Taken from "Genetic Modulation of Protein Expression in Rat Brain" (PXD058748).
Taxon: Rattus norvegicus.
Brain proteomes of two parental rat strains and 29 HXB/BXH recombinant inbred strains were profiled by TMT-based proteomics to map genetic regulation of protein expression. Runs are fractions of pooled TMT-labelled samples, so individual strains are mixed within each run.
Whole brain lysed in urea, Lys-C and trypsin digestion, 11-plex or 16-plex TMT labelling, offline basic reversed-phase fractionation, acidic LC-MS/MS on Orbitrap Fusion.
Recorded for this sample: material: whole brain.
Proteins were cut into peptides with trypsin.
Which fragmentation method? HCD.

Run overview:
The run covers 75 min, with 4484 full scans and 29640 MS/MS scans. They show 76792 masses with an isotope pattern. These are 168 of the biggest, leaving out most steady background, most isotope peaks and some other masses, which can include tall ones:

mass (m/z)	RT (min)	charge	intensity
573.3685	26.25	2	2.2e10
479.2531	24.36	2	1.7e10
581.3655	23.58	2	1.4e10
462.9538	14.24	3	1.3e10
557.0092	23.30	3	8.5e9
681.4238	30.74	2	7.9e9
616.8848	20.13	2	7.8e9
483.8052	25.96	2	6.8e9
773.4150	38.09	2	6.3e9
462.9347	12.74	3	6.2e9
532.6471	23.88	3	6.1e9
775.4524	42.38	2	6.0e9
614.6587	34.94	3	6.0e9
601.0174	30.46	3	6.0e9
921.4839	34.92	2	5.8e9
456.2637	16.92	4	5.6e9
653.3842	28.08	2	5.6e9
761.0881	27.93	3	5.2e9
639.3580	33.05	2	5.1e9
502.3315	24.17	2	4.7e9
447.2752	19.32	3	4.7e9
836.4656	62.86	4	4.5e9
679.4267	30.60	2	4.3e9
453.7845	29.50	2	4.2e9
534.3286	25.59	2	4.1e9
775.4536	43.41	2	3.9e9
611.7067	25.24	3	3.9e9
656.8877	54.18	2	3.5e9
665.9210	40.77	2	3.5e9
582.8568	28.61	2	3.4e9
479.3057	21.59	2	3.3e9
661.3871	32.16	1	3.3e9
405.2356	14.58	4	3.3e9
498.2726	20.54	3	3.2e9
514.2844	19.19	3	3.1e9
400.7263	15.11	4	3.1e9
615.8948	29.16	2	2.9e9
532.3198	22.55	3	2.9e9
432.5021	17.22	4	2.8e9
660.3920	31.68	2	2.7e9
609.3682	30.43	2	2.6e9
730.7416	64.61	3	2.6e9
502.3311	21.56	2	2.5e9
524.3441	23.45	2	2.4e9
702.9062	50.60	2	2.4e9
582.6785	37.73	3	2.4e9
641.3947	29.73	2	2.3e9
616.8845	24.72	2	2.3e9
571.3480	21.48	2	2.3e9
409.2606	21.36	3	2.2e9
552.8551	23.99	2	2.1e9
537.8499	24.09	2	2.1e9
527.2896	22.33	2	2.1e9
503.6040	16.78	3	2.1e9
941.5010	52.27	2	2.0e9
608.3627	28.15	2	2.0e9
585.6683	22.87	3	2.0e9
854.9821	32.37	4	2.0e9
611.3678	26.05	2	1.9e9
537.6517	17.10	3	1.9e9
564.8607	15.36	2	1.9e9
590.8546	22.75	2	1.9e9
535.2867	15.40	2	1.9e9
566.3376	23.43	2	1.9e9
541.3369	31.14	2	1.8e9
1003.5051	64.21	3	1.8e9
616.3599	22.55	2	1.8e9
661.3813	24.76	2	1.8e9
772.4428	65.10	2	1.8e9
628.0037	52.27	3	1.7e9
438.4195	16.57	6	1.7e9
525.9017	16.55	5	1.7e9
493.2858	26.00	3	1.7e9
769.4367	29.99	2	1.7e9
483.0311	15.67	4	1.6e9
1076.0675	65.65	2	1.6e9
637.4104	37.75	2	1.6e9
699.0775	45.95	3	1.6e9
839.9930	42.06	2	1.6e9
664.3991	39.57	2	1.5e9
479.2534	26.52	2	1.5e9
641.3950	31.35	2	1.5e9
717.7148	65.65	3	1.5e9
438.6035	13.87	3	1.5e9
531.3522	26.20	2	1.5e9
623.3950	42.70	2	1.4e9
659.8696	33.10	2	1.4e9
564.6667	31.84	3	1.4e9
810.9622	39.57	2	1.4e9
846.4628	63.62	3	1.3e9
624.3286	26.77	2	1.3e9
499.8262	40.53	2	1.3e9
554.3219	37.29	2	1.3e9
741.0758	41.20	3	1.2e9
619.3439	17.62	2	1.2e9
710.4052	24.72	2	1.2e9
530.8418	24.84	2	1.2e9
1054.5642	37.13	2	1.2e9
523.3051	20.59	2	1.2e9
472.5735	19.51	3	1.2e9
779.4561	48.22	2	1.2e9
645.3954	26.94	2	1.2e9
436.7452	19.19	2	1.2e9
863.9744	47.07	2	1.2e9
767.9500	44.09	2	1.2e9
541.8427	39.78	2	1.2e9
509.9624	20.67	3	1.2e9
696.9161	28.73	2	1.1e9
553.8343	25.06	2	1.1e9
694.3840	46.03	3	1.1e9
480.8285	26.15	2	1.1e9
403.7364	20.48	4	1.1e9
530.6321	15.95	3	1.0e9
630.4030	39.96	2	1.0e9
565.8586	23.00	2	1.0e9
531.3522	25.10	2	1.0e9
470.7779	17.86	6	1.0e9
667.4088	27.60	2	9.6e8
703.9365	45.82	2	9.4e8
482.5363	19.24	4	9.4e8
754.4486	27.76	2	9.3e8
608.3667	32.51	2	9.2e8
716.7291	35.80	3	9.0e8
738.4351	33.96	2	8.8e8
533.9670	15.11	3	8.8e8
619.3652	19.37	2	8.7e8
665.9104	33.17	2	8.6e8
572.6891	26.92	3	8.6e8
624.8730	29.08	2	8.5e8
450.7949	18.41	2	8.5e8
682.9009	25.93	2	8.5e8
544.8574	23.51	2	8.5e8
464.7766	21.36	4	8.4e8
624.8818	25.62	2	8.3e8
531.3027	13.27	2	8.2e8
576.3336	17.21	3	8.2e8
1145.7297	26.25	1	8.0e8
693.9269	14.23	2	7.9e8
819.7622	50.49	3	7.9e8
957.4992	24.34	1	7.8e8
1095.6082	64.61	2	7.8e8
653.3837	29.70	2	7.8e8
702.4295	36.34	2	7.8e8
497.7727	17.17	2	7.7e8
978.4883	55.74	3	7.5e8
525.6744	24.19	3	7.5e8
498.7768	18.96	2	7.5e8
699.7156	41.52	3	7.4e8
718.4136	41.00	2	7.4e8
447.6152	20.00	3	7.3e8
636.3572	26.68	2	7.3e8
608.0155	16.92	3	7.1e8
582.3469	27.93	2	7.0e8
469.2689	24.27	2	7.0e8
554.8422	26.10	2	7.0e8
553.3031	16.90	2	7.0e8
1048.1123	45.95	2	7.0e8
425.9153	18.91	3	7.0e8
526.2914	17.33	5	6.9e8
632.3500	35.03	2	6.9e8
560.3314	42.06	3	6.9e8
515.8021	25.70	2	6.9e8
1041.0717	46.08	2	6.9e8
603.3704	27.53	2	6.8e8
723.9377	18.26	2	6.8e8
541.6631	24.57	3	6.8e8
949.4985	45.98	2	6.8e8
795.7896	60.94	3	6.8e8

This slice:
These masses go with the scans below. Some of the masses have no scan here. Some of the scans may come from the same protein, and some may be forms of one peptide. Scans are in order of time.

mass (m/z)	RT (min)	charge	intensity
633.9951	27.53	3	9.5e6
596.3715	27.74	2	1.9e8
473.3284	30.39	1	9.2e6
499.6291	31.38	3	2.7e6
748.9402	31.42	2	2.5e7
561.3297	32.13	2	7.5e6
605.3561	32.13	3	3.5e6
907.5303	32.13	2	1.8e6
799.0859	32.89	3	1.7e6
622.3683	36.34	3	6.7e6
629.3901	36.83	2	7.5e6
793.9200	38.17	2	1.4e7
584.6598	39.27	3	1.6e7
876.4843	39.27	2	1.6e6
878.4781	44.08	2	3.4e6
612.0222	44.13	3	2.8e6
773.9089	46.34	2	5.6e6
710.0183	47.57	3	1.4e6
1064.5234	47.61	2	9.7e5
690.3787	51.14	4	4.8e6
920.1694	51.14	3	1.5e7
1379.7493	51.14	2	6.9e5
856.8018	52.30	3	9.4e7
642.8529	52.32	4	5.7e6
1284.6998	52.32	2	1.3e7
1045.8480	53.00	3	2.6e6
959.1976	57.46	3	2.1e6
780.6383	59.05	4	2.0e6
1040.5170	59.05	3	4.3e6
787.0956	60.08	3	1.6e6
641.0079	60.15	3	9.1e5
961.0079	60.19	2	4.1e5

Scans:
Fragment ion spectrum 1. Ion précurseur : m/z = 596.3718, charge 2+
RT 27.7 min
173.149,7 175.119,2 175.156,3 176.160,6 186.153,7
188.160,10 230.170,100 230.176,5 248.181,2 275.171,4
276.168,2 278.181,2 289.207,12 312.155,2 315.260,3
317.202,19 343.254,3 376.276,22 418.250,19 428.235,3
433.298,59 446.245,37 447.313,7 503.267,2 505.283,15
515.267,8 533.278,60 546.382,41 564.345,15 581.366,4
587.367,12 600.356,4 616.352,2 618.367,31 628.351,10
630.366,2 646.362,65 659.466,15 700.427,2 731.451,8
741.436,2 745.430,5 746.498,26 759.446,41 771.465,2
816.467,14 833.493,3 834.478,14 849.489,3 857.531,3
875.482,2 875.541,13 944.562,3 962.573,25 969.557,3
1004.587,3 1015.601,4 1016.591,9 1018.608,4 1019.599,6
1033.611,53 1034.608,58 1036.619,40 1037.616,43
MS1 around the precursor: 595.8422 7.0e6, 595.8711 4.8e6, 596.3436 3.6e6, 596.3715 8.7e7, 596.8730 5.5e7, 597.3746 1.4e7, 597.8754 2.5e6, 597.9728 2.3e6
Interpretation: (tmt)-SESLLGK(tmt)
Posterior probability: 99%
From: Reticulon-3 (Rtn3, Q6RJR6)
Peak annotations: 230.170 -> whole tag | 646.362 -> b(4) | 533.278 -> b(3) | 433.298 -> y(2) | 546.382 -> y(3) | 759.446 -> b(5) | 446.245 -> b(2) | 618.367 -> a(4) | 746.498 -> y(5) | 376.276 -> y(1) | 317.202 -> b(1) | 418.250 -> a(2) | 659.466 -> y(4) | 505.283 -> a(3) | 816.467 -> b(6) | 875.541 -> y(6) | 587.367 -> precursor-H2O++ | 289.207 -> a(1) | 628.351 -> b(4)-H2O | 515.267 -> b(3)-H2O | 731.451 -> a(5) | 857.531 -> y(6)-H2O | 428.235 -> b(2)-H2O | 741.436 -> b(5)-H2O

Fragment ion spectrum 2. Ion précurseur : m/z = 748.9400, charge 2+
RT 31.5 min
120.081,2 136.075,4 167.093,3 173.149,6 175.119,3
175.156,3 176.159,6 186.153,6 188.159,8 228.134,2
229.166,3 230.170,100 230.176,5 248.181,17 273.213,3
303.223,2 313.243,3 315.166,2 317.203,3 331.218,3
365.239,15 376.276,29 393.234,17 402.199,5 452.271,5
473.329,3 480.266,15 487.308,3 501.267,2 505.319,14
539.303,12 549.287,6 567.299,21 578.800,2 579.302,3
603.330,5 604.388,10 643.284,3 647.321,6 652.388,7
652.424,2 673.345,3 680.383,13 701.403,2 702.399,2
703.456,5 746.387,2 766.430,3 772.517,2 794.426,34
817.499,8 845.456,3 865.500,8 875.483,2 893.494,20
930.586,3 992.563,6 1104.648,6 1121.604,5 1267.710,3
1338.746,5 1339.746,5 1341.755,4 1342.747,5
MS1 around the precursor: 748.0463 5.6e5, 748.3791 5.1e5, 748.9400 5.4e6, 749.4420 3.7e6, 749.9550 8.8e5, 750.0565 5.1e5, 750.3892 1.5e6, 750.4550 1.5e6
Interpretation: (tmt)-YSSINVVEK(tmt)
Posterior probability: 99%
From: B-cell receptor-associated protein (Bcap29, Q5XIU4)
Peak annotations: 230.170 -> whole tag | 794.426 -> b(5) | 376.276 -> y(1) | 567.299 -> b(3) | 893.494 -> b(6) | 393.234 -> b(1) | 365.239 -> a(1) | 480.266 -> b(2) | 505.319 -> y(2) | 680.383 -> b(4) | 539.303 -> a(3) | 604.388 -> y(3) | 865.500 -> a(6) | 817.499 -> y(5) | 652.388 -> a(4) | 549.287 -> b(3)-H2O | 992.563 -> b(7) | 1104.648 -> y(8) | 452.271 -> a(2) | 1121.604 -> b(8) | 703.456 -> y(4) | 402.199 -> SSIN internal | 136.075 -> immonium Y | 766.430 -> a(5) | 487.308 -> y(2)-H2O | 930.586 -> y(6) | 315.166 -> SIN internal | 875.483 -> b(6)-H2O | 228.134 -> IN internal

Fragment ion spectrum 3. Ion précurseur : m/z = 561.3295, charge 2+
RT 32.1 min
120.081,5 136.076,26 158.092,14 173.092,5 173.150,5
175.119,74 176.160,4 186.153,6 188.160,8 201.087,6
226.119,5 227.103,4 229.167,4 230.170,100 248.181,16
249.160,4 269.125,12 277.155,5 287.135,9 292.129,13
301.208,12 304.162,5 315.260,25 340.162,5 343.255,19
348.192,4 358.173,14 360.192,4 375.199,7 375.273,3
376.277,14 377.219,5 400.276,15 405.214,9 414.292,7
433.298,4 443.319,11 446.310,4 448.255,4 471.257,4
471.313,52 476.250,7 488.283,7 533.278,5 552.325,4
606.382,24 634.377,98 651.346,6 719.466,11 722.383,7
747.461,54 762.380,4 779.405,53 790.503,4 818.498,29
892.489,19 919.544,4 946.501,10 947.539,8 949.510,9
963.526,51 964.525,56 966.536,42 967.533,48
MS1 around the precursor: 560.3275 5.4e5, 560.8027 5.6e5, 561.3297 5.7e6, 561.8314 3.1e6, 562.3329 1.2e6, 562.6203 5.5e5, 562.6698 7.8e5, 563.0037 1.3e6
Interpretation: (tmt)-IGAYLAER
Posterior probability: 99%
From: EFR3 homolog A (Efr3a, A0ABK0LXL3)
Peak annotations: 230.170 -> whole tag | 634.377 -> b(4) | 175.119 -> y(1) | 747.461 -> b(5) | 779.405 -> y(7) | 471.313 -> b(3) | 818.498 -> b(6) | 136.076 -> immonium Y | 315.260 -> a(1) | 606.382 -> a(4) | 343.255 -> b(1) | 400.276 -> b(2) | 158.092 -> y(1)-NH3 | 358.173 -> y(3)-NH3 | 292.129 -> GAY internal | 719.466 -> a(5) | 443.319 -> a(3) | 287.135 -> y(2)-NH3 | 405.214 -> GAYL internal | 947.539 -> b(7) | 488.283 -> y(4) | 375.199 -> y(3) | 722.383 -> y(6) | 651.346 -> y(5) | 201.087 -> AE internal | 173.092 -> AE-CO internal | 304.162 -> y(2) | 277.155 -> YL internal | 249.160 -> YL-CO internal | 919.544 -> a(7) | 471.257 -> y(4)-NH3 | 762.380 -> y(7)-NH3 | 790.503 -> a(6) | 348.192 -> AYL internal | 552.325 -> precursor-H2O++

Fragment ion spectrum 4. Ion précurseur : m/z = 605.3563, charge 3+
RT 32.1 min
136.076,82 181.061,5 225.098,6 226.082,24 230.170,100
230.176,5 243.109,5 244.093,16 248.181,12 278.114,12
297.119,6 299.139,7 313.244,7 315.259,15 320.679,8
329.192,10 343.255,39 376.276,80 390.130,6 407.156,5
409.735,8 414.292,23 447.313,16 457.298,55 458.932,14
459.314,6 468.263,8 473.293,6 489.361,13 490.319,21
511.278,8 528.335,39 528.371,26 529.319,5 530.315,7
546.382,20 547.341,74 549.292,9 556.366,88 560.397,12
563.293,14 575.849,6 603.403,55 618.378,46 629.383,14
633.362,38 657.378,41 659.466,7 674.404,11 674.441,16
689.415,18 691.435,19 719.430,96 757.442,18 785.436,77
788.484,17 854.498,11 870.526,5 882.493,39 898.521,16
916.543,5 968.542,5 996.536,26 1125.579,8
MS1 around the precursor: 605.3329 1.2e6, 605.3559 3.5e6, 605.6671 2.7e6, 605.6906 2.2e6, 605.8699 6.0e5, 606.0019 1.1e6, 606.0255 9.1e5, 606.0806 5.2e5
Interpretation: (tmt)-LANEQIQNAGGLK(tmt)
Posterior probability: 99%
From: Anthrax toxin receptor (Antxr2, A0A8I5ZVI5)
Peak annotations: 230.170 -> whole tag | 376.276 -> y(1) | 785.436 -> b(5) | 603.403 -> y(4) | 657.378 -> b(4) | 528.335 -> b(3) | 343.255 -> b(1) | 528.371 -> y(3)-H2O | 414.292 -> b(2) | 546.382 -> y(3) | 757.442 -> a(5) | 788.484 -> y(6) | 674.441 -> y(5) | 898.521 -> b(6) | 315.259 -> a(1) | 629.383 -> a(4) | 489.361 -> y(2) | 870.526 -> a(6) | 916.543 -> y(7) | 243.109 -> NAG internal
Apparently also in the isolation window: (tmt)-INVYYNEAAGNK(tmt) (3+), giving 457.298 -> b(2) | 490.319 -> y(2) | 547.341 -> y(3) | 556.366 -> b(3) | 618.378 -> y(4) | 689.415 -> y(5) | 719.430 -> b(4) | 882.493 -> b(5) | 996.536 -> b(6) | 1125.579 -> b(7)

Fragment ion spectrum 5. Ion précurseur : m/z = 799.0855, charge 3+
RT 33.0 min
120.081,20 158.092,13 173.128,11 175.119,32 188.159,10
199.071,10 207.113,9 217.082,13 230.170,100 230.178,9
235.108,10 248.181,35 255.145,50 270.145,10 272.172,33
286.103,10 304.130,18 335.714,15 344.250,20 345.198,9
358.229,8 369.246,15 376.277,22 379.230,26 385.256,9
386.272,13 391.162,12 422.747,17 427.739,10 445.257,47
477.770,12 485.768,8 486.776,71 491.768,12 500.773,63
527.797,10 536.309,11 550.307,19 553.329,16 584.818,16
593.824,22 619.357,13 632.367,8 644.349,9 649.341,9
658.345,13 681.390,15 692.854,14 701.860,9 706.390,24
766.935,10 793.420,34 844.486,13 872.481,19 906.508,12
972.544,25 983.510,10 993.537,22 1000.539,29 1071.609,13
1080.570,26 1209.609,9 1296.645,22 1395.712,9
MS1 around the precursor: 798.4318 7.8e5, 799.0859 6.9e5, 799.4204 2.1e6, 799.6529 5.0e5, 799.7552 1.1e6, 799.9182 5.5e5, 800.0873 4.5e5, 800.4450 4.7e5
Interpretation: (tmt)-RPSQSSQVSESSLSSFSLPR
Posterior probability: 99%
From: Multiple PDZ domain protein (Mpdz, O55164)
Peak annotations: 230.170 -> whole tag | 500.773 -> b(7)++ | 255.145 -> y(2)-NH3 | 793.420 -> y(7) | 272.172 -> y(2) | 175.119 -> y(1) | 1000.539 -> b(7) | 1080.570 -> y(10) | 972.544 -> a(7) | 706.390 -> y(6) | 1296.645 -> y(12) | 593.824 -> b(9)++ | 993.537 -> y(9) | 120.081 -> immonium F | 550.307 -> b(8)++ | 872.481 -> b(6) | 584.818 -> b(9)-H2O++ | 553.329 -> b(3)-NH3 | 681.390 -> b(4)-NH3 | 692.854 -> b(11)-H2O++ | 217.082 -> SE internal | 844.486 -> a(6) | 386.272 -> b(1) | 658.345 -> b(10)++ | 158.092 -> y(1)-NH3 | 619.357 -> y(5) | 491.768 -> b(7)-H2O++ | 906.508 -> y(8) | 427.739 -> b(6)-H2O++ | 983.510 -> b(7)-NH3 | 235.108 -> SF internal | 199.071 -> SE-H2O internal | 1209.609 -> y(11) | 701.860 -> b(11)++ | 1395.712 -> y(13) | 649.341 -> b(10)-H2O++ | 385.256 -> y(3) | 207.113 -> SF-CO internal

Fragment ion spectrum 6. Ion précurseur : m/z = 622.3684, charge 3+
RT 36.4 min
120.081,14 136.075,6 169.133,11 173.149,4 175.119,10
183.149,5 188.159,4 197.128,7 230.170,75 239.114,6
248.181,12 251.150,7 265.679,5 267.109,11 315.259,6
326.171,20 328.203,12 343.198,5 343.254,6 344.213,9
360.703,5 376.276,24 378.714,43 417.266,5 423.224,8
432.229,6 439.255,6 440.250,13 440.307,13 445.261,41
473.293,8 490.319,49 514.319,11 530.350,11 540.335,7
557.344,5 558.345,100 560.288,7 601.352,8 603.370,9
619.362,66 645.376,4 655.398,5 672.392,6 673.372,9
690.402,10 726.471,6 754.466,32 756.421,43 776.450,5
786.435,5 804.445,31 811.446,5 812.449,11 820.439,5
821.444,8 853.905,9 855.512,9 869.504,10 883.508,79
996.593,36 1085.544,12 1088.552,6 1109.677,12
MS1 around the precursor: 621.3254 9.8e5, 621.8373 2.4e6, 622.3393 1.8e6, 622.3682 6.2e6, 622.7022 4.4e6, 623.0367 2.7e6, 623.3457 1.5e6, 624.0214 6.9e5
Interpretation: (tmt)-NTLPVELLHENK(tmt)
Posterior probability: 99%
From: Reticulon-3 (Rtn3, Q6RJR6)
Peak annotations: 558.345 -> b(3) | 883.508 -> b(6) | 230.170 -> whole tag | 619.362 -> y(3) | 490.319 -> y(2) | 378.714 -> y(4)++ | 756.421 -> y(4) | 445.261 -> b(2) | 996.593 -> b(7) | 754.466 -> b(5) | 376.276 -> y(1) | 326.171 -> PVE internal | 1109.677 -> b(8) | 530.350 -> a(3) | 169.133 -> PV-CO internal | 267.109 -> HE internal | 869.504 -> y(5) | 855.512 -> a(6) | 344.213 -> b(1) | 601.352 -> y(3)-H2O | 473.293 -> y(2)-NH3 | 540.335 -> b(3)-H2O | 197.128 -> PV internal | 251.150 -> LH internal | 726.471 -> a(5) | 439.255 -> LPVE internal | 239.114 -> HE-CO internal | 417.266 -> a(2) | 655.398 -> b(4) | 645.376 -> y(9)-H2O++

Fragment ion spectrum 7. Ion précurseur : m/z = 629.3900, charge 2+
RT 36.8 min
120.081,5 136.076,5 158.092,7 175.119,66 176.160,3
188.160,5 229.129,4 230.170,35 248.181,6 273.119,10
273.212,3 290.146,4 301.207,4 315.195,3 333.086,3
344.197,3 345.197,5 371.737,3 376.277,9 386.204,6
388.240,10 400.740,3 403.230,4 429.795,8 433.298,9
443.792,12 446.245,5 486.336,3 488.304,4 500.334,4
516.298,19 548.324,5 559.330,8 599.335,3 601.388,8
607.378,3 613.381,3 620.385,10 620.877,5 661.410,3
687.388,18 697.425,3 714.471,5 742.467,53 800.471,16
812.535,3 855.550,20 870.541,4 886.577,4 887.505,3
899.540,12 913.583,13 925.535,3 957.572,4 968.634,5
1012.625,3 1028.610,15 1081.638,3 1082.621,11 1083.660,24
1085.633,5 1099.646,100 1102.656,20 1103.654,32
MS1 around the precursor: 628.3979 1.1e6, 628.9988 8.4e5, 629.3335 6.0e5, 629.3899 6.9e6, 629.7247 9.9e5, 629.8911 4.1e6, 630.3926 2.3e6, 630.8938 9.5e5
Interpretation: (tmt)-DTIQLVIAR
Posterior probability: 99%
From: Multiple PDZ domain protein (Mpdz, O55164)
Peak annotations: 175.119 -> y(1) | 230.170 -> whole tag | 1083.660 -> b(8) | 687.388 -> b(4) | 800.471 -> b(5) | 913.583 -> y(8) | 899.540 -> b(6) | 620.385 -> precursor-H2O++ | 559.330 -> b(3) | 158.092 -> y(1)-NH3 | 345.197 -> b(1) | 620.877 -> precursor-NH3++ | 446.245 -> b(2) | 229.129 -> y(2)-NH3 | 812.535 -> y(7) | 1012.625 -> b(7)

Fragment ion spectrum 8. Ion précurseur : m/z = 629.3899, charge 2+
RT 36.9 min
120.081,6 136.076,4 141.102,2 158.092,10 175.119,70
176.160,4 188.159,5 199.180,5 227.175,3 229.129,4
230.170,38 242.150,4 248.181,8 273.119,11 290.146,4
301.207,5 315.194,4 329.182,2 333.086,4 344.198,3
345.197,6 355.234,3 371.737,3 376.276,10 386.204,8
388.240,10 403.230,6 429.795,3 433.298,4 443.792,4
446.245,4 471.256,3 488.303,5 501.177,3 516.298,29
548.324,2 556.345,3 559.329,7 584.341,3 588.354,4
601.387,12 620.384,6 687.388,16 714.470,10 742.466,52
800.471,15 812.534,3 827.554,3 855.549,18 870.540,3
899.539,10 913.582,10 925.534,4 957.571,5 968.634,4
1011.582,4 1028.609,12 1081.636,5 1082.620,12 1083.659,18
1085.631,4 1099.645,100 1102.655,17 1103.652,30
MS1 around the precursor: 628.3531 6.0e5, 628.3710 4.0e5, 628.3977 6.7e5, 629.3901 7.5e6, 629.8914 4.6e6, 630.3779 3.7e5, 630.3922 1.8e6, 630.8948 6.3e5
Same precursor as scan 7 and at about the same time. Recurring here: scan 7's b(3), b(4), b(5), b(6), b(8), y(1), y(7) and y(8).
Interpretation: (tmt)-DTIQLVIAR
Posterior probability: 99%
From: Multiple PDZ domain protein (Mpdz, O55164)
Peak annotations: 175.119 -> y(1) | 230.170 -> whole tag | 1083.659 -> b(8) | 687.388 -> b(4) | 800.471 -> b(5) | 913.582 -> y(8) | 899.539 -> b(6) | 158.092 -> y(1)-NH3 | 559.329 -> b(3) | 345.197 -> b(1) | 620.384 -> precursor-H2O++ | 446.245 -> b(2) | 229.129 -> y(2)-NH3 | 355.234 -> IQL internal | 812.534 -> y(7)

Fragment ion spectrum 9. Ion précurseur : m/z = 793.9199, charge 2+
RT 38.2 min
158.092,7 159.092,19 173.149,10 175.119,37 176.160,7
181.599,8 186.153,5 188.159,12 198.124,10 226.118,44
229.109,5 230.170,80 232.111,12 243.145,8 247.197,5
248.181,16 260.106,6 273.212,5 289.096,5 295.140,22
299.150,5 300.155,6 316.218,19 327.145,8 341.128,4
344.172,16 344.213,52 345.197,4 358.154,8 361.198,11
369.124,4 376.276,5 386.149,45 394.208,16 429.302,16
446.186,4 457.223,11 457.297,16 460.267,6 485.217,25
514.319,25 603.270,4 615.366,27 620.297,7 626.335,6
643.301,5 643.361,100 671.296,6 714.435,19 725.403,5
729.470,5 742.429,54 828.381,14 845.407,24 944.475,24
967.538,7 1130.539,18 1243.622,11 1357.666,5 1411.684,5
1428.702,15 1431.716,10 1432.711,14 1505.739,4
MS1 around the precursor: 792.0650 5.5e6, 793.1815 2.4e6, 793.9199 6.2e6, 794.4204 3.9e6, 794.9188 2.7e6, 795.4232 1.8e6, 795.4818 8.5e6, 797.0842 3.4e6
Interpretation: (tmt)-NLGEVPQC(cam)VWR
Posterior probability: 99%
From: Leucine rich repeat containing 40 (Lrrc40, A0A8I6GL58)
Peak annotations: 643.361 -> b(4) | 230.170 -> whole tag | 742.429 -> b(5) | 344.213 -> b(1) | 386.149 -> PQC(cam) internal | 226.118 -> PQ internal | 175.119 -> y(1) | 615.366 -> a(4) | 514.319 -> b(3) | 485.217 -> VPQC(cam) internal | 845.407 -> y(6) | 944.475 -> y(7) | 316.218 -> a(1) | 714.435 -> a(5) | 159.092 -> immonium W | 1130.539 -> y(9) | 457.297 -> b(2) | 344.172 -> y(2)-NH3 | 429.302 -> a(2) | 828.381 -> y(6)-NH3 | 232.111 -> C(cam)V-CO internal | 1243.622 -> y(10) | 361.198 -> y(2) | 198.124 -> PQ-CO internal | 620.297 -> y(4) | 158.092 -> y(1)-NH3 | 967.538 -> b(7) | 260.106 -> C(cam)V internal | 671.296 -> PQC(cam)VW internal | 460.267 -> y(3) | 626.335 -> b(4)-NH3 | 300.155 -> LGE internal | 289.096 -> QC(cam) internal | 725.403 -> b(5)-NH3 | 446.186 -> C(cam)VW internal | 603.270 -> y(4)-NH3

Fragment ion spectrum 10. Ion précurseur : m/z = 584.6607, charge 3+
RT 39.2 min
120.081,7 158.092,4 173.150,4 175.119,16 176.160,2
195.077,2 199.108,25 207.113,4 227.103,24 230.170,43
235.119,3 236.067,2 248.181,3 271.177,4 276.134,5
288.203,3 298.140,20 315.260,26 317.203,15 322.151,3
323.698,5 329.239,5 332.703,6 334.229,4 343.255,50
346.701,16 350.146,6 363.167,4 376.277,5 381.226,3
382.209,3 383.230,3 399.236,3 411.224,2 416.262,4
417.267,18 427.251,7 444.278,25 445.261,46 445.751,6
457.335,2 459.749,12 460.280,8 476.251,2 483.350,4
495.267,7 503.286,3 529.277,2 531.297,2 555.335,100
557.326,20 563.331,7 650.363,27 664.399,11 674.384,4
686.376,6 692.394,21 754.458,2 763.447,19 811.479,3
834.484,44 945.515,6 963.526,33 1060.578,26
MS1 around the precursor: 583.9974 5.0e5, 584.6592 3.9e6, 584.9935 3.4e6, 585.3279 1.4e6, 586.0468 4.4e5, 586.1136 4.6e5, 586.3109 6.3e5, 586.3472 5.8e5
Interpretation: (tmt)-IPDHPEALSFQIR
Posterior probability: 99%
From: Phosphatidylinositol 3,4,5-trisphosphate-dependent Rac exchanger 1 protein (Prex1, A0A8I6GLR6)
Peak annotations: 555.335 -> b(3) | 343.255 -> b(1) | 834.484 -> y(7) | 230.170 -> whole tag | 963.526 -> y(8) | 650.363 -> y(5) | 315.260 -> a(1) | 1060.578 -> y(9) | 199.108 -> PE-CO internal | 227.103 -> PE internal | 692.394 -> b(4) | 298.140 -> PEA internal | 763.447 -> y(6) | 346.701 -> b(4)++ | 175.119 -> y(1) | 459.749 -> b(6)++ | 664.399 -> a(4) | 563.331 -> y(4) | 120.081 -> immonium F | 495.267 -> b(7)++ | 350.146 -> PDH internal | 945.515 -> y(8)-H2O | 276.134 -> FQ internal | 158.092 -> y(1)-NH3 | 271.177 -> y(2)-NH3 | 363.167 -> SFQ internal | 416.262 -> y(3) | 674.384 -> b(4)-H2O | 288.203 -> y(2) | 399.236 -> y(3)-NH3 | 235.119 -> HP internal | 476.251 -> LSFQ internal | 411.224 -> PEAL internal

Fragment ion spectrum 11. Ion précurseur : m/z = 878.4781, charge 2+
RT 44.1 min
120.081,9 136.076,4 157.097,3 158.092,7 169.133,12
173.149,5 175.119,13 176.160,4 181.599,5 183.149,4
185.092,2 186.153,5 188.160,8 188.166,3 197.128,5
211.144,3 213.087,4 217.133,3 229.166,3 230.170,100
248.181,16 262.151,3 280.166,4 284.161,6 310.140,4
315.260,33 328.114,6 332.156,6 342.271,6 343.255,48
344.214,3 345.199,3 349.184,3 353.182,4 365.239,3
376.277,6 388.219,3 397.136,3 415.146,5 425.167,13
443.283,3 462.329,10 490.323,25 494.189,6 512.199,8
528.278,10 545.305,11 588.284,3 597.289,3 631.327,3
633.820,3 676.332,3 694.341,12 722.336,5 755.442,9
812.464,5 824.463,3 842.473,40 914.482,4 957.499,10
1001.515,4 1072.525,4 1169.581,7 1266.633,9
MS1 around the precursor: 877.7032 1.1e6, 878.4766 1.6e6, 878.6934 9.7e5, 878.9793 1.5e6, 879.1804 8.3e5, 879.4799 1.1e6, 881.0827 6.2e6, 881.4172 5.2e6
Interpretation: (tmt)-LFPPDDSPLPVSSR
Posterior probability: 99%
From: Serine and arginine rich splicing factor 11 (Srsf11, A0ABK0LAC0)
Peak annotations: 230.170 -> whole tag | 343.255 -> b(1) | 842.473 -> y(8) | 315.260 -> a(1) | 490.323 -> b(2) | 175.119 -> y(1) | 425.167 -> PPDD internal | 169.133 -> PV-CO internal | 545.305 -> y(5) | 462.329 -> a(2) | 528.278 -> y(5)-NH3 | 957.499 -> y(9) | 120.081 -> immonium F | 755.442 -> y(7) | 1266.633 -> y(12) | 512.199 -> PPDDS internal | 1169.581 -> y(11) | 158.092 -> y(1)-NH3 | 284.161 -> PVS internal | 328.114 -> PDD internal | 332.156 -> y(3)-NH3 | 197.128 -> PV internal | 415.146 -> PDDS internal | 183.149 -> PL-CO internal | 1001.515 -> b(7) | 1072.525 -> y(10) | 310.140 -> PPD internal | 914.482 -> b(6) | 213.087 -> PD internal | 824.463 -> y(8)-H2O | 157.097 -> SP-CO internal | 262.151 -> y(2) | 211.144 -> PL internal | 349.184 -> y(3) | 633.820 -> y(12)++ | 185.092 -> SP internal

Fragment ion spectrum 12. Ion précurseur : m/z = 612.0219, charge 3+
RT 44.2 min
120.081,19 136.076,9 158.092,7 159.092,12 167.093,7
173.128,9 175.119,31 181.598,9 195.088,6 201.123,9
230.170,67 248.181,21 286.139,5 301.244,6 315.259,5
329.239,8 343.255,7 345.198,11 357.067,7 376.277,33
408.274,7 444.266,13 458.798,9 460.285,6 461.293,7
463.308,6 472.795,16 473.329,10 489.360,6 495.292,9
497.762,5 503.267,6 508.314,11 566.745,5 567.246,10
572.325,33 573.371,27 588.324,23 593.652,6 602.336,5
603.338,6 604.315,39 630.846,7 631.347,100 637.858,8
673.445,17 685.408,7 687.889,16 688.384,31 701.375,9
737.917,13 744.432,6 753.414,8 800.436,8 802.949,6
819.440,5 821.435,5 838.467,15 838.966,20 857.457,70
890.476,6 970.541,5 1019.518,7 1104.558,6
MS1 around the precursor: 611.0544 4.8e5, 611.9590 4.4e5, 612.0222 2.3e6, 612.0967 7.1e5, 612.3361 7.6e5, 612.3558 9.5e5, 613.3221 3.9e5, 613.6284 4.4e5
Interpretation: (tmt)-VK(tmt)EEAMDILTAR
Posterior probability: 99%
From: SPATS2-like protein (Spats2l, Q5U2T3)
Peak annotations: 631.347 -> b(7)++ | 230.170 -> whole tag | 175.119 -> y(1) | 573.371 -> y(5) | 472.795 -> b(4)++ | 687.889 -> b(8)++ | 508.314 -> b(5)++ | 329.239 -> b(1) | 753.414 -> y(11)++ | 408.274 -> b(3)++ | 158.092 -> y(1)-NH3 | 1019.518 -> y(9) | 460.285 -> y(4) | 301.244 -> a(1) | 744.432 -> b(9)++ | 890.476 -> y(8) | 819.440 -> y(7)

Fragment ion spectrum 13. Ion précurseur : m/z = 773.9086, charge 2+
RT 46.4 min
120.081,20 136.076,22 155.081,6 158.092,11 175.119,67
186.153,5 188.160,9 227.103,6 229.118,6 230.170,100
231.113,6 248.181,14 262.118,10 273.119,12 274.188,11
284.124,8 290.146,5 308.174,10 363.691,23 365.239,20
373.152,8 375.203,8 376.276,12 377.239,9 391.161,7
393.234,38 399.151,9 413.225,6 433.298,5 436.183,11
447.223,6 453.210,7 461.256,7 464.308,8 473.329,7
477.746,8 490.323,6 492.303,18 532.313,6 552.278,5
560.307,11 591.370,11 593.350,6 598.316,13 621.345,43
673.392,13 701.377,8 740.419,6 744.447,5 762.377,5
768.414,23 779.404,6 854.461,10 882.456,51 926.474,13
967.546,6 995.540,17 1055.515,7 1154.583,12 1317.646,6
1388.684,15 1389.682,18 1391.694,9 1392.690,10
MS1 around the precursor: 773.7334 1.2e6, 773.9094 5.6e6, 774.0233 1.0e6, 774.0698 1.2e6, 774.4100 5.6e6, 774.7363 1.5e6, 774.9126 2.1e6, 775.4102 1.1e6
Interpretation: (tmt)-YVEFNLVYDR
Posterior probability: 99%
From: Oxygen-dependent coproporphyrinogen-III oxidase, mitochondrial (Cpox, Q3B7D0)
Peak annotations: 230.170 -> whole tag | 175.119 -> y(1) | 882.456 -> b(5) | 621.345 -> b(3) | 393.234 -> b(1) | 768.414 -> b(4) | 136.076 -> immonium Y | 365.239 -> a(1) | 120.081 -> immonium F | 492.303 -> b(2) | 995.540 -> b(6) | 926.474 -> y(7) | 273.119 -> y(2)-NH3 | 1154.583 -> y(9) | 158.092 -> y(1)-NH3 | 436.183 -> y(3)-NH3 | 854.461 -> a(5) | 262.118 -> FN internal | 373.152 -> EFN-H2O internal | 464.308 -> a(2) | 375.203 -> FNL internal | 453.210 -> y(3) | 391.161 -> EFN internal | 1055.515 -> y(8) | 229.118 -> VE internal | 779.404 -> y(6) | 967.546 -> a(6) | 740.419 -> a(4) | 593.350 -> a(3) | 552.278 -> y(4) | 762.377 -> y(6)-NH3 | 290.146 -> y(2)

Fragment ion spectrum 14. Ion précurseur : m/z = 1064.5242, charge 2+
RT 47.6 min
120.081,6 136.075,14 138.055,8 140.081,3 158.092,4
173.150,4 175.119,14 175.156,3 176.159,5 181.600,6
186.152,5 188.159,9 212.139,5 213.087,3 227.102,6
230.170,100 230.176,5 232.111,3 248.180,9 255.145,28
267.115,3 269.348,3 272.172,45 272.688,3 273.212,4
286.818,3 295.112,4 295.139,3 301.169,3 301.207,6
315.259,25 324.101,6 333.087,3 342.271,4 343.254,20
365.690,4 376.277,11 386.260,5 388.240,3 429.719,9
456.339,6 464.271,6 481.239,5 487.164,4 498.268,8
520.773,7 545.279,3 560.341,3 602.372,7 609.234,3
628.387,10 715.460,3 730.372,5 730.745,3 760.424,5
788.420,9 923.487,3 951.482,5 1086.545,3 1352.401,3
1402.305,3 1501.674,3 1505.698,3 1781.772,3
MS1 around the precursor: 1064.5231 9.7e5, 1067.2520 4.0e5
Interpretation: (tmt)-ILGDC(cam)YYC(cam)VSGLPEPR
Posterior probability: 95%
From: Adenylate cyclase type 8 (Adcy8, P40146)
Peak annotations: 230.170 -> whole tag | 272.172 -> y(2) | 255.145 -> y(2)-NH3 | 315.259 -> a(1) | 343.254 -> b(1) | 175.119 -> y(1) | 136.075 -> immonium Y | 628.387 -> b(4) | 788.420 -> b(5) | 498.268 -> y(4) | 456.339 -> b(2) | 951.482 -> b(6) | 481.239 -> y(4)-NH3 | 760.424 -> a(5) | 487.164 -> C(cam)YY internal | 158.092 -> y(1)-NH3 | 923.487 -> a(6) | 333.087 -> GDC(cam) internal

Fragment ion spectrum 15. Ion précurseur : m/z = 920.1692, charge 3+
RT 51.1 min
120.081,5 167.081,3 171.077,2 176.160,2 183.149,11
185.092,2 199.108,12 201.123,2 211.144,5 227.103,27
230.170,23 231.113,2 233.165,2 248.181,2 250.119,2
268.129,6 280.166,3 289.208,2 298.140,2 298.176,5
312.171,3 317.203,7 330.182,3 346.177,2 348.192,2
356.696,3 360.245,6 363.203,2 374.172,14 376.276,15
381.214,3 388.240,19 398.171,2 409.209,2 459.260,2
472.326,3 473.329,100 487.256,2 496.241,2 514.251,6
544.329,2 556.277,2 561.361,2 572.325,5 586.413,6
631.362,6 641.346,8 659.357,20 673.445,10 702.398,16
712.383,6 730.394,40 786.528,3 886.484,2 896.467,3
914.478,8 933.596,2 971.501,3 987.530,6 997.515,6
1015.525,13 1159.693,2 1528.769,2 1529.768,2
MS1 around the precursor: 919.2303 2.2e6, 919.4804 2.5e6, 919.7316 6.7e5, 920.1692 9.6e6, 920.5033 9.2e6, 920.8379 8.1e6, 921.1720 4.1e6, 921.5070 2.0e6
Interpretation: (tmt)-SAPSSAPSTPLSTDAPEFLSIPK(tmt)
Posterior probability: 99%
From: Phosphatidylinositol transfer protein, cytoplasmic 1 (Pitpnc1, A0A8I6A182)
Peak annotations: 473.329 -> y(2) | 730.394 -> b(6) | 227.103 -> PE internal | 230.170 -> whole tag | 659.357 -> b(5) | 388.240 -> b(2) | 702.398 -> a(6) | 376.276 -> y(1) | 374.172 -> PEF internal | 1015.525 -> b(9) | 199.108 -> TP internal | 183.149 -> PL-CO internal | 673.445 -> y(4) | 641.346 -> b(5)-H2O | 914.478 -> b(8) | 317.203 -> b(1) | 997.515 -> b(9)-H2O | 987.530 -> a(9) | 586.413 -> y(3) | 631.362 -> a(5) | 712.383 -> b(6)-H2O | 360.245 -> a(2) | 514.251 -> PLSTD internal | 572.325 -> b(4) | 211.144 -> PL internal | 298.176 -> PLS internal | 120.081 -> immonium F | 280.166 -> PLS-H2O internal | 896.467 -> b(8)-H2O | 167.081 -> PS-H2O internal | 786.528 -> y(5) | 330.182 -> FLS-H2O internal | 487.256 -> PEFL internal | 201.123 -> LS internal | 348.192 -> FLS internal | 933.596 -> y(6) | 544.329 -> a(4) | 886.484 -> a(8) | 1529.768 -> b(14) isotope | 289.208 -> a(1) | 298.140 -> APE internal | 1528.769 -> b(14) | 1159.693 -> y(8) | 185.092 -> PS internal

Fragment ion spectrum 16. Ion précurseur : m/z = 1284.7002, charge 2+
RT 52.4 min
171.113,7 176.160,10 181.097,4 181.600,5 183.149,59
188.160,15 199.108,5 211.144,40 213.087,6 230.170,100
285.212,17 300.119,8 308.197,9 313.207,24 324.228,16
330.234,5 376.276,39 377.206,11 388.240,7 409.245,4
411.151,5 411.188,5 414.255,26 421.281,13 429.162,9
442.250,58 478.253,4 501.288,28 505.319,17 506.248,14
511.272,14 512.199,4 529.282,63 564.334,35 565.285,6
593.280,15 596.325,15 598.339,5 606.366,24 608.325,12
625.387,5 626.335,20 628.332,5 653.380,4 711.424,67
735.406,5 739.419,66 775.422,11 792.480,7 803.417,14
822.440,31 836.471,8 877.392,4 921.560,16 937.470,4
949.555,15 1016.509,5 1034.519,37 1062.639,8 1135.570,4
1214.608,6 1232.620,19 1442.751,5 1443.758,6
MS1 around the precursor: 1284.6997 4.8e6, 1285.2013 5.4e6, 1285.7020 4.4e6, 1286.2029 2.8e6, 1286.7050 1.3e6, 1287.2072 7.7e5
Interpretation: (tmt)-M(ox)ESPIPILPLPTPDSETEK(tmt)
Posterior probability: 99%
From: Septin-5 (Septin5, Q9JJM9)
Peak annotations: 230.170 -> whole tag | 739.419 -> b(5)-CH4SO | 529.282 -> b(3)-CH4SO | 442.250 -> b(2)-CH4SO | 376.276 -> y(1) | 1034.519 -> y(7) | 822.440 -> y(5) | 606.366 -> y(3) | 626.335 -> b(4)-CH4SO | 1232.620 -> y(9) | 505.319 -> y(2) | 324.228 -> IPI internal | 593.280 -> b(3) | 949.555 -> b(7)-CH4SO | 803.417 -> b(5) | 506.248 -> b(2) | 421.281 -> PIPI internal | 775.422 -> a(5) | 377.206 -> b(1) | 308.197 -> PIP internal | 429.162 -> PDSE internal | 300.119 -> PDS internal | 1062.639 -> b(8)-CH4SO | 836.471 -> b(6)-CH4SO | 1443.758 -> y(11) isotope | 1214.608 -> y(9)-H2O | 565.285 -> a(3) | 735.406 -> y(4) | 411.188 -> PTPD internal | 1016.509 -> y(7)-H2O | 1442.751 -> y(11) | 478.253 -> a(2) | 409.245 -> PLPT internal | 937.470 -> y(6) | 1135.570 -> y(8)

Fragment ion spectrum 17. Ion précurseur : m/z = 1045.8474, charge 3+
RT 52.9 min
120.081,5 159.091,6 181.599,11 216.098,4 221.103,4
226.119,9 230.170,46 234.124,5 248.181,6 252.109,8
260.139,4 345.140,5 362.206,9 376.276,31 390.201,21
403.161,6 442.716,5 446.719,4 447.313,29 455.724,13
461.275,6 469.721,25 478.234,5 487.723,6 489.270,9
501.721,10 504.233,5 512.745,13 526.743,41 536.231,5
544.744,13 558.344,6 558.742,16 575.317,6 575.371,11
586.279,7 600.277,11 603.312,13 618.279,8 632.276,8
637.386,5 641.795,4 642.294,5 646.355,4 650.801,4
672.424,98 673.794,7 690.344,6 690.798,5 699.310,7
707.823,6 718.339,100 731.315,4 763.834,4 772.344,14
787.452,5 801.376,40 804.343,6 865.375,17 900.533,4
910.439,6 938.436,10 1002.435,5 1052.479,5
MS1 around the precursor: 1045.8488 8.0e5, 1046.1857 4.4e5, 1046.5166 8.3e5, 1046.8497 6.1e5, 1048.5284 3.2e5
Interpretation: (tmt)-C(cam)VNDM(ox)HNFTNEILTWDLDPQAK(tmt)
Posterior probability: 99%
From: Reticulon-3 (Rtn3, Q6RJR6)
Peak annotations: 718.339 -> b(4) | 672.424 -> y(4) | 230.170 -> whole tag | 801.376 -> b(5)-CH4SO | 376.276 -> y(1) | 447.313 -> y(2) | 390.201 -> b(1) | 865.375 -> b(5) | 558.742 -> b(7)++ | 603.312 -> b(3) | 575.371 -> y(3) | 938.436 -> b(6)-CH4SO | 501.721 -> b(6)++ | 362.206 -> a(1) | 489.270 -> b(2) | 226.119 -> PQ internal | 252.109 -> HN internal | 632.276 -> b(8)++ | 673.794 -> b(9)-H2O++ | 804.343 -> b(11)++ | 159.091 -> immonium W | 690.344 -> a(4) | 558.344 -> y(3)-NH3 | 461.275 -> a(2) | 403.161 -> TWD internal | 575.317 -> a(3) | 1052.479 -> b(15)-NH3++ | 345.140 -> TNE internal | 787.452 -> y(5) | 1002.435 -> b(6) | 120.081 -> immonium F | 731.315 -> b(10)-NH3++ | 216.098 -> TN internal | 900.533 -> y(6)

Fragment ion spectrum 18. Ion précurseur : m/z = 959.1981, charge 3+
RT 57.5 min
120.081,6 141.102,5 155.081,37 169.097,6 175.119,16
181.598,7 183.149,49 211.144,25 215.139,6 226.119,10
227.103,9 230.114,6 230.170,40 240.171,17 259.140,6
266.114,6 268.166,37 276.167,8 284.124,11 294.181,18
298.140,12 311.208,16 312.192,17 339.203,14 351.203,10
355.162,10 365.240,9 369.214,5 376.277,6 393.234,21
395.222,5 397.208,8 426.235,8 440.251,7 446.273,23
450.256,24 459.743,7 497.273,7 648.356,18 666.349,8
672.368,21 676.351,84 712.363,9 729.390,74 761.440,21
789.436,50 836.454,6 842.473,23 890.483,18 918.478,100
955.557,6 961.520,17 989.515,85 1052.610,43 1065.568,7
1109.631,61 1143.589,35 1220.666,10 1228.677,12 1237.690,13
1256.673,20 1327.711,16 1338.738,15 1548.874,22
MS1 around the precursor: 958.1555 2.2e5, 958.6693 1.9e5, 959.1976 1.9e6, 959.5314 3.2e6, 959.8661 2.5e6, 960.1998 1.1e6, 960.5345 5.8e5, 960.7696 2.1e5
Interpretation: (tmt)-YGPEIEAPGLAPLTQGPLLGPEAVTR
Posterior probability: 99%
From: Extracellular leucine-rich repeat and fibronectin type III domain containing 1 (Elfn1, D3ZZ44)
Peak annotations: 918.478 -> b(6) | 989.515 -> b(7) | 676.351 -> b(4) | 729.390 -> y(7) | 1109.631 -> y(11) | 789.436 -> b(5) | 183.149 -> PL-CO internal | 1052.610 -> y(10) | 230.170 -> whole tag | 155.081 -> GP internal | 268.166 -> PGL internal | 1143.589 -> b(9) | 211.144 -> PL internal | 450.256 -> b(2) | 446.273 -> y(4) | 842.473 -> y(8) | 1548.874 -> y(15) | 672.368 -> y(6) | 761.440 -> a(5) | 393.234 -> b(1) | 1256.673 -> b(10) | 648.356 -> a(4) | 294.181 -> PLT-H2O internal | 890.483 -> a(6) | 961.520 -> a(7) | 312.192 -> PLT internal | 175.119 -> y(1) | 1327.711 -> b(11) | 1338.738 -> y(13) | 339.203 -> APGL internal | 1237.690 -> y(12) | 298.140 -> EAP internal | 1228.677 -> a(10) | 284.124 -> GPE internal | 355.162 -> EAPG internal | 1220.666 -> y(12)-NH3 | 226.119 -> APG internal | 227.103 -> PE internal | 712.363 -> y(7)-NH3 | 365.240 -> a(1) | 276.167 -> y(2) | 397.208 -> GPEI internal | 440.251 -> PLTQ internal | 497.273 -> PLTQG internal | 259.140 -> y(2)-NH3 | 230.114 -> TQ internal | 215.139 -> LT internal | 169.097 -> AP internal | 266.114 -> GPE-H2O internal | 955.557 -> y(9) | 141.102 -> AP-CO internal

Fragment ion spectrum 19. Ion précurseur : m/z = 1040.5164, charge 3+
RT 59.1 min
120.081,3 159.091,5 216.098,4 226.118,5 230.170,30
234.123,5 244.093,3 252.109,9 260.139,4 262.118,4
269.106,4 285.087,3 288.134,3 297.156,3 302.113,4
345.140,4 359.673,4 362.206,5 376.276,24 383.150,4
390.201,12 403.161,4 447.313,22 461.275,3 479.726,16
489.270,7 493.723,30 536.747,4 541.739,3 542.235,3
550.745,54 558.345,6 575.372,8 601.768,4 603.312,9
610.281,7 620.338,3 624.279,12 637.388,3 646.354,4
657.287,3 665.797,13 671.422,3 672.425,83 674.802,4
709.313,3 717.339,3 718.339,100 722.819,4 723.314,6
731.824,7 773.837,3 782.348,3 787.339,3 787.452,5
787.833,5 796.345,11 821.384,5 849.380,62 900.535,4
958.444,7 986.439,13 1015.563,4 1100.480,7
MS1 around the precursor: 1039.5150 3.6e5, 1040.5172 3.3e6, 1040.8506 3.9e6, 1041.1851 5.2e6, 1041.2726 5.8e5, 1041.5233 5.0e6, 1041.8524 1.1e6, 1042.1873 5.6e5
Compared with scan 17, the neutral mass is about 15.99 Da lighter. Shared peaks include that scan's b(3), b(4), y(1), y(2), y(3), y(4), y(5) and y(6). Shifted by that mass, divided by the ion's charge: that scan's b(5) to 849.380, b(6) to 986.439, b(6)++ to 493.723, b(7)++ to 550.745, b(8)++ to 624.279.
Interpretation: (tmt)-C(cam)VNDMHNFTNEILTWDLDPQAK(tmt)
Posterior probability: 99%
From: Reticulon-3 (Rtn3, Q6RJR6)
Peak annotations: 718.339 -> b(4) | 672.425 -> y(4) | 849.380 -> b(5) | 550.745 -> b(7)++ | 493.723 -> b(6)++ | 230.170 -> whole tag | 376.276 -> y(1) | 447.313 -> y(2) | 986.439 -> b(6) | 665.797 -> b(9)-H2O++ | 390.201 -> b(1) | 624.279 -> b(8)++ | 796.345 -> b(11)++ | 252.109 -> HN internal | 603.312 -> b(3) | 575.372 -> y(3) | 958.444 -> a(6) | 731.824 -> b(10)++ | 1100.480 -> b(7) | 489.270 -> b(2) | 723.314 -> b(10)-NH3++ | 558.345 -> y(3)-NH3 | 159.091 -> immonium W | 821.384 -> a(5) | 226.118 -> PQ internal | 787.452 -> y(5) | 362.206 -> a(1) | 787.833 -> b(11)-NH3++ | 234.123 -> NF-CO internal | 269.106 -> MH internal | 403.161 -> TWD internal | 260.139 -> TW-CO internal | 345.140 -> TNE internal | 262.118 -> NF internal | 383.150 -> MHN internal | 722.819 -> b(10)-H2O++ | 1015.563 -> y(7) | 302.113 -> WD internal | 674.802 -> b(9)++ | 900.535 -> y(6) | 216.098 -> TN internal | 542.235 -> b(7)-NH3++ | 461.275 -> a(2) | 120.081 -> immonium F | 541.739 -> b(7)-H2O++ | 787.339 -> b(11)-H2O++ | 288.134 -> TW internal | 244.093 -> NE internal | 297.156 -> PQA internal

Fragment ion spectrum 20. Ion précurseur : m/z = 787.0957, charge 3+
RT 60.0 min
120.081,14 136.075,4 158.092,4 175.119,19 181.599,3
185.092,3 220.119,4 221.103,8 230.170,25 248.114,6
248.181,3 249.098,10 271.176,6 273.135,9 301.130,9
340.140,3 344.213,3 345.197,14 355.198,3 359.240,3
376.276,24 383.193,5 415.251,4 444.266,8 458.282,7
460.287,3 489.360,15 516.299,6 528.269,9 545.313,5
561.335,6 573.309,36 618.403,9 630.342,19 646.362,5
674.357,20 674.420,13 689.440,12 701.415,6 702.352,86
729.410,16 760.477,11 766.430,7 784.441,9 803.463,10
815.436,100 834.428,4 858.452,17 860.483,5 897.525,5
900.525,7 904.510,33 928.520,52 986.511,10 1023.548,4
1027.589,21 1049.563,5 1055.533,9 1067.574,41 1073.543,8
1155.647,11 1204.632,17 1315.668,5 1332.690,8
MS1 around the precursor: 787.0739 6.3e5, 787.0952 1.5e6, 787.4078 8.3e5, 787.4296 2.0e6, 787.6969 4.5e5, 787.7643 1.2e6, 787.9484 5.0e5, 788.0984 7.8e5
Interpretation: (tmt)-DLDELIVQHYTELTTAIR
Posterior probability: 99%
From: Exocyst complex component 4 (Exoc4, Q62824)
Peak annotations: 815.436 -> b(5) | 702.352 -> b(4) | 928.520 -> b(6) | 1067.574 -> y(9) | 573.309 -> b(3) | 904.510 -> y(8) | 230.170 -> whole tag | 1027.589 -> b(7) | 674.357 -> a(4) | 175.119 -> y(1) | 1204.632 -> y(10) | 345.197 -> b(1) | 674.420 -> y(6) | 1155.647 -> b(8) | 803.463 -> y(7) | 301.130 -> HY internal | 273.135 -> HY-CO internal | 1332.690 -> y(11) | 458.282 -> b(2) | 900.525 -> a(6) | 561.335 -> y(5) | 271.176 -> y(2)-NH3 | 1049.563 -> y(9)-H2O | 545.313 -> a(3) | 1315.668 -> y(11)-NH3 | 136.075 -> immonium Y | 834.428 -> b(12)-H2O++ | 158.092 -> y(1)-NH3 | 460.287 -> y(4) | 359.240 -> y(3)
Apparently also in the isolation window: (tmt)-NATNVEQSFM(ox)TMAAEIK(tmt) (3+), giving 376.276 -> y(1) | 415.251 -> b(2) | 489.360 -> y(2) | 516.299 -> b(3) | 618.403 -> y(3) | 630.342 -> b(4) | 689.440 -> y(4) | 729.410 -> b(5) | 760.477 -> y(5) | 858.452 -> b(6) | 986.511 -> b(7) | 1073.543 -> b(8)

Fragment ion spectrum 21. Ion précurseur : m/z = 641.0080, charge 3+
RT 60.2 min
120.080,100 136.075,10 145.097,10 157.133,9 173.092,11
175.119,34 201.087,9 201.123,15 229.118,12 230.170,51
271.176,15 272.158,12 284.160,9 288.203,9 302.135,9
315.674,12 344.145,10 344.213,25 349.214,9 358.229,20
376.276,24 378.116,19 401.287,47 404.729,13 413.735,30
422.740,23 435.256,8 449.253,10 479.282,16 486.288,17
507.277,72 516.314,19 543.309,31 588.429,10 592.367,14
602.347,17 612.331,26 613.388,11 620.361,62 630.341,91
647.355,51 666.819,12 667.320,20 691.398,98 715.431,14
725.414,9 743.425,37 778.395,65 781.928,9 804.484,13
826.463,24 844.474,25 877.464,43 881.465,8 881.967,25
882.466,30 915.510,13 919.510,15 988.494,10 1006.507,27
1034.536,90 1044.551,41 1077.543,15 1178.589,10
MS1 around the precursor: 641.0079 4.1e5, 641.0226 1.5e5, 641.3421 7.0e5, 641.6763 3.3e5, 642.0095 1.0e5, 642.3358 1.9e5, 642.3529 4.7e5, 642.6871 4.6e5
Interpretation: (tmt)-QQGSITAEVMMDILR
Posterior probability: 99%
From: Secernin-2 (Scrn2, Q6AYR8)
Peak annotations: 630.341 -> b(4) | 778.395 -> y(6) | 647.355 -> y(5) | 230.170 -> whole tag | 401.287 -> y(3) | 877.464 -> y(7) | 1044.551 -> b(8) | 743.425 -> b(5) | 175.119 -> y(1) | 543.309 -> b(3) | 1006.507 -> y(8) | 612.331 -> b(4)-H2O | 844.474 -> b(6) | 826.463 -> b(6)-H2O | 358.229 -> b(1) | 516.314 -> y(4) | 378.116 -> MMD internal | 486.288 -> b(2) | 602.347 -> a(4) | 271.176 -> y(2)-NH3 | 1077.543 -> y(9) | 201.123 -> SI internal | 715.431 -> a(5) | 915.510 -> b(7) | 229.118 -> EV internal | 173.092 -> TA internal | 1178.589 -> y(10) | 988.494 -> y(8)-H2O | 145.097 -> TA-CO internal | 302.135 -> TAE internal | 288.203 -> y(2) | 725.414 -> b(5)-H2O | 201.087 -> AE internal

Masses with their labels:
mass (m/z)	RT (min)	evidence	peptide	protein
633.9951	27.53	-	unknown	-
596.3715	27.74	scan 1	(tmt)-SESLLGK(tmt)	Rtn3
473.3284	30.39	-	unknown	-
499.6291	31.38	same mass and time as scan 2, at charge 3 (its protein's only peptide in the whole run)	(tmt)-YSSINVVEK(tmt)	Bcap29 (rests on one peptide)
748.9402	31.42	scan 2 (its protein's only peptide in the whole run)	(tmt)-YSSINVVEK(tmt)	Bcap29 (rests on one peptide)
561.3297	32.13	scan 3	(tmt)-IGAYLAER	Efr3a
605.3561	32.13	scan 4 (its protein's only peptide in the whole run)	(tmt)-LANEQIQNAGGLK(tmt)	Antxr2 (rests on one peptide)
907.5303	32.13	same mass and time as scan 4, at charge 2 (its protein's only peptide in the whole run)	(tmt)-LANEQIQNAGGLK(tmt)	Antxr2 (rests on one peptide)
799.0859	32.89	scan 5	(tmt)-RPSQSSQVSESSLSSFSLPR	Mpdz
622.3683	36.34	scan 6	(tmt)-NTLPVELLHENK(tmt)	Rtn3
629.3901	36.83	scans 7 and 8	(tmt)-DTIQLVIAR	Mpdz
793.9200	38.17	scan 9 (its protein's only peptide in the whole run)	(tmt)-NLGEVPQC(cam)VWR	Lrrc40 (rests on one peptide)
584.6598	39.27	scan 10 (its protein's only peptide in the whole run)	(tmt)-IPDHPEALSFQIR	Prex1 (rests on one peptide)
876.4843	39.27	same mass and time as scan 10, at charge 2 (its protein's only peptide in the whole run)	(tmt)-IPDHPEALSFQIR	Prex1 (rests on one peptide)
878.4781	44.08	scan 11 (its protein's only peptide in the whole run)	(tmt)-LFPPDDSPLPVSSR	Srsf11 (rests on one peptide)
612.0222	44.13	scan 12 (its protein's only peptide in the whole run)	(tmt)-VK(tmt)EEAMDILTAR	Spats2l (rests on one peptide)
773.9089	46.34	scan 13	(tmt)-YVEFNLVYDR	Cpox
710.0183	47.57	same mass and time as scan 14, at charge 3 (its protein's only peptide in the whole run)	(tmt)-ILGDC(cam)YYC(cam)VSGLPEPR	Adcy8 (rests on one peptide)
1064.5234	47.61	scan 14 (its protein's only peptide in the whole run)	(tmt)-ILGDC(cam)YYC(cam)VSGLPEPR	Adcy8 (rests on one peptide)
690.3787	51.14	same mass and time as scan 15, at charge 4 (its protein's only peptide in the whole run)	(tmt)-SAPSSAPSTPLSTDAPEFLSIPK(tmt)	Pitpnc1 (rests on one peptide)
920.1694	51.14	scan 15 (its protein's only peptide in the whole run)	(tmt)-SAPSSAPSTPLSTDAPEFLSIPK(tmt)	Pitpnc1 (rests on one peptide)
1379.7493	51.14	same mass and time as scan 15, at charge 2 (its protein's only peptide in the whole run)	(tmt)-SAPSSAPSTPLSTDAPEFLSIPK(tmt)	Pitpnc1 (rests on one peptide)
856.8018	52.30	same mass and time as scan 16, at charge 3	(tmt)-M(ox)ESPIPILPLPTPDSETEK(tmt)	Septin5
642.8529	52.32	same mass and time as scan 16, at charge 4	(tmt)-M(ox)ESPIPILPLPTPDSETEK(tmt)	Septin5
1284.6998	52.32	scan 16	(tmt)-M(ox)ESPIPILPLPTPDSETEK(tmt)	Septin5
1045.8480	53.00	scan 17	(tmt)-C(cam)VNDM(ox)HNFTNEILTWDLDPQAK(tmt)	Rtn3
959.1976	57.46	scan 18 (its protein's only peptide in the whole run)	(tmt)-YGPEIEAPGLAPLTQGPLLGPEAVTR	Elfn1 (rests on one peptide)
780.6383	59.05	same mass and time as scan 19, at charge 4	(tmt)-C(cam)VNDMHNFTNEILTWDLDPQAK(tmt)	Rtn3
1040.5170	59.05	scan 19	(tmt)-C(cam)VNDMHNFTNEILTWDLDPQAK(tmt)	Rtn3
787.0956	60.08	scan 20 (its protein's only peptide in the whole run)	(tmt)-DLDELIVQHYTELTTAIR	Exoc4 (rests on one peptide)
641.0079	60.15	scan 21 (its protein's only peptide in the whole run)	(tmt)-QQGSITAEVMMDILR	Scrn2 (rests on one peptide)
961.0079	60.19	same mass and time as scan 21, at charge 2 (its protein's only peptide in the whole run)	(tmt)-QQGSITAEVMMDILR	Scrn2 (rests on one peptide)

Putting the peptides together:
- Scans 1, 6, 17 and 19: 3 peptides of Reticulon-3 (Rtn3, Q6RJR6). These scans cover residues 294-315, 561-567 and 613-624 of its 940 residues.
- Scans 5, 7 and 8: 2 peptides of Multiple PDZ domain protein (Mpdz, O55164). These scans cover residues 215-223 and 1800-1819 of its 2054 residues.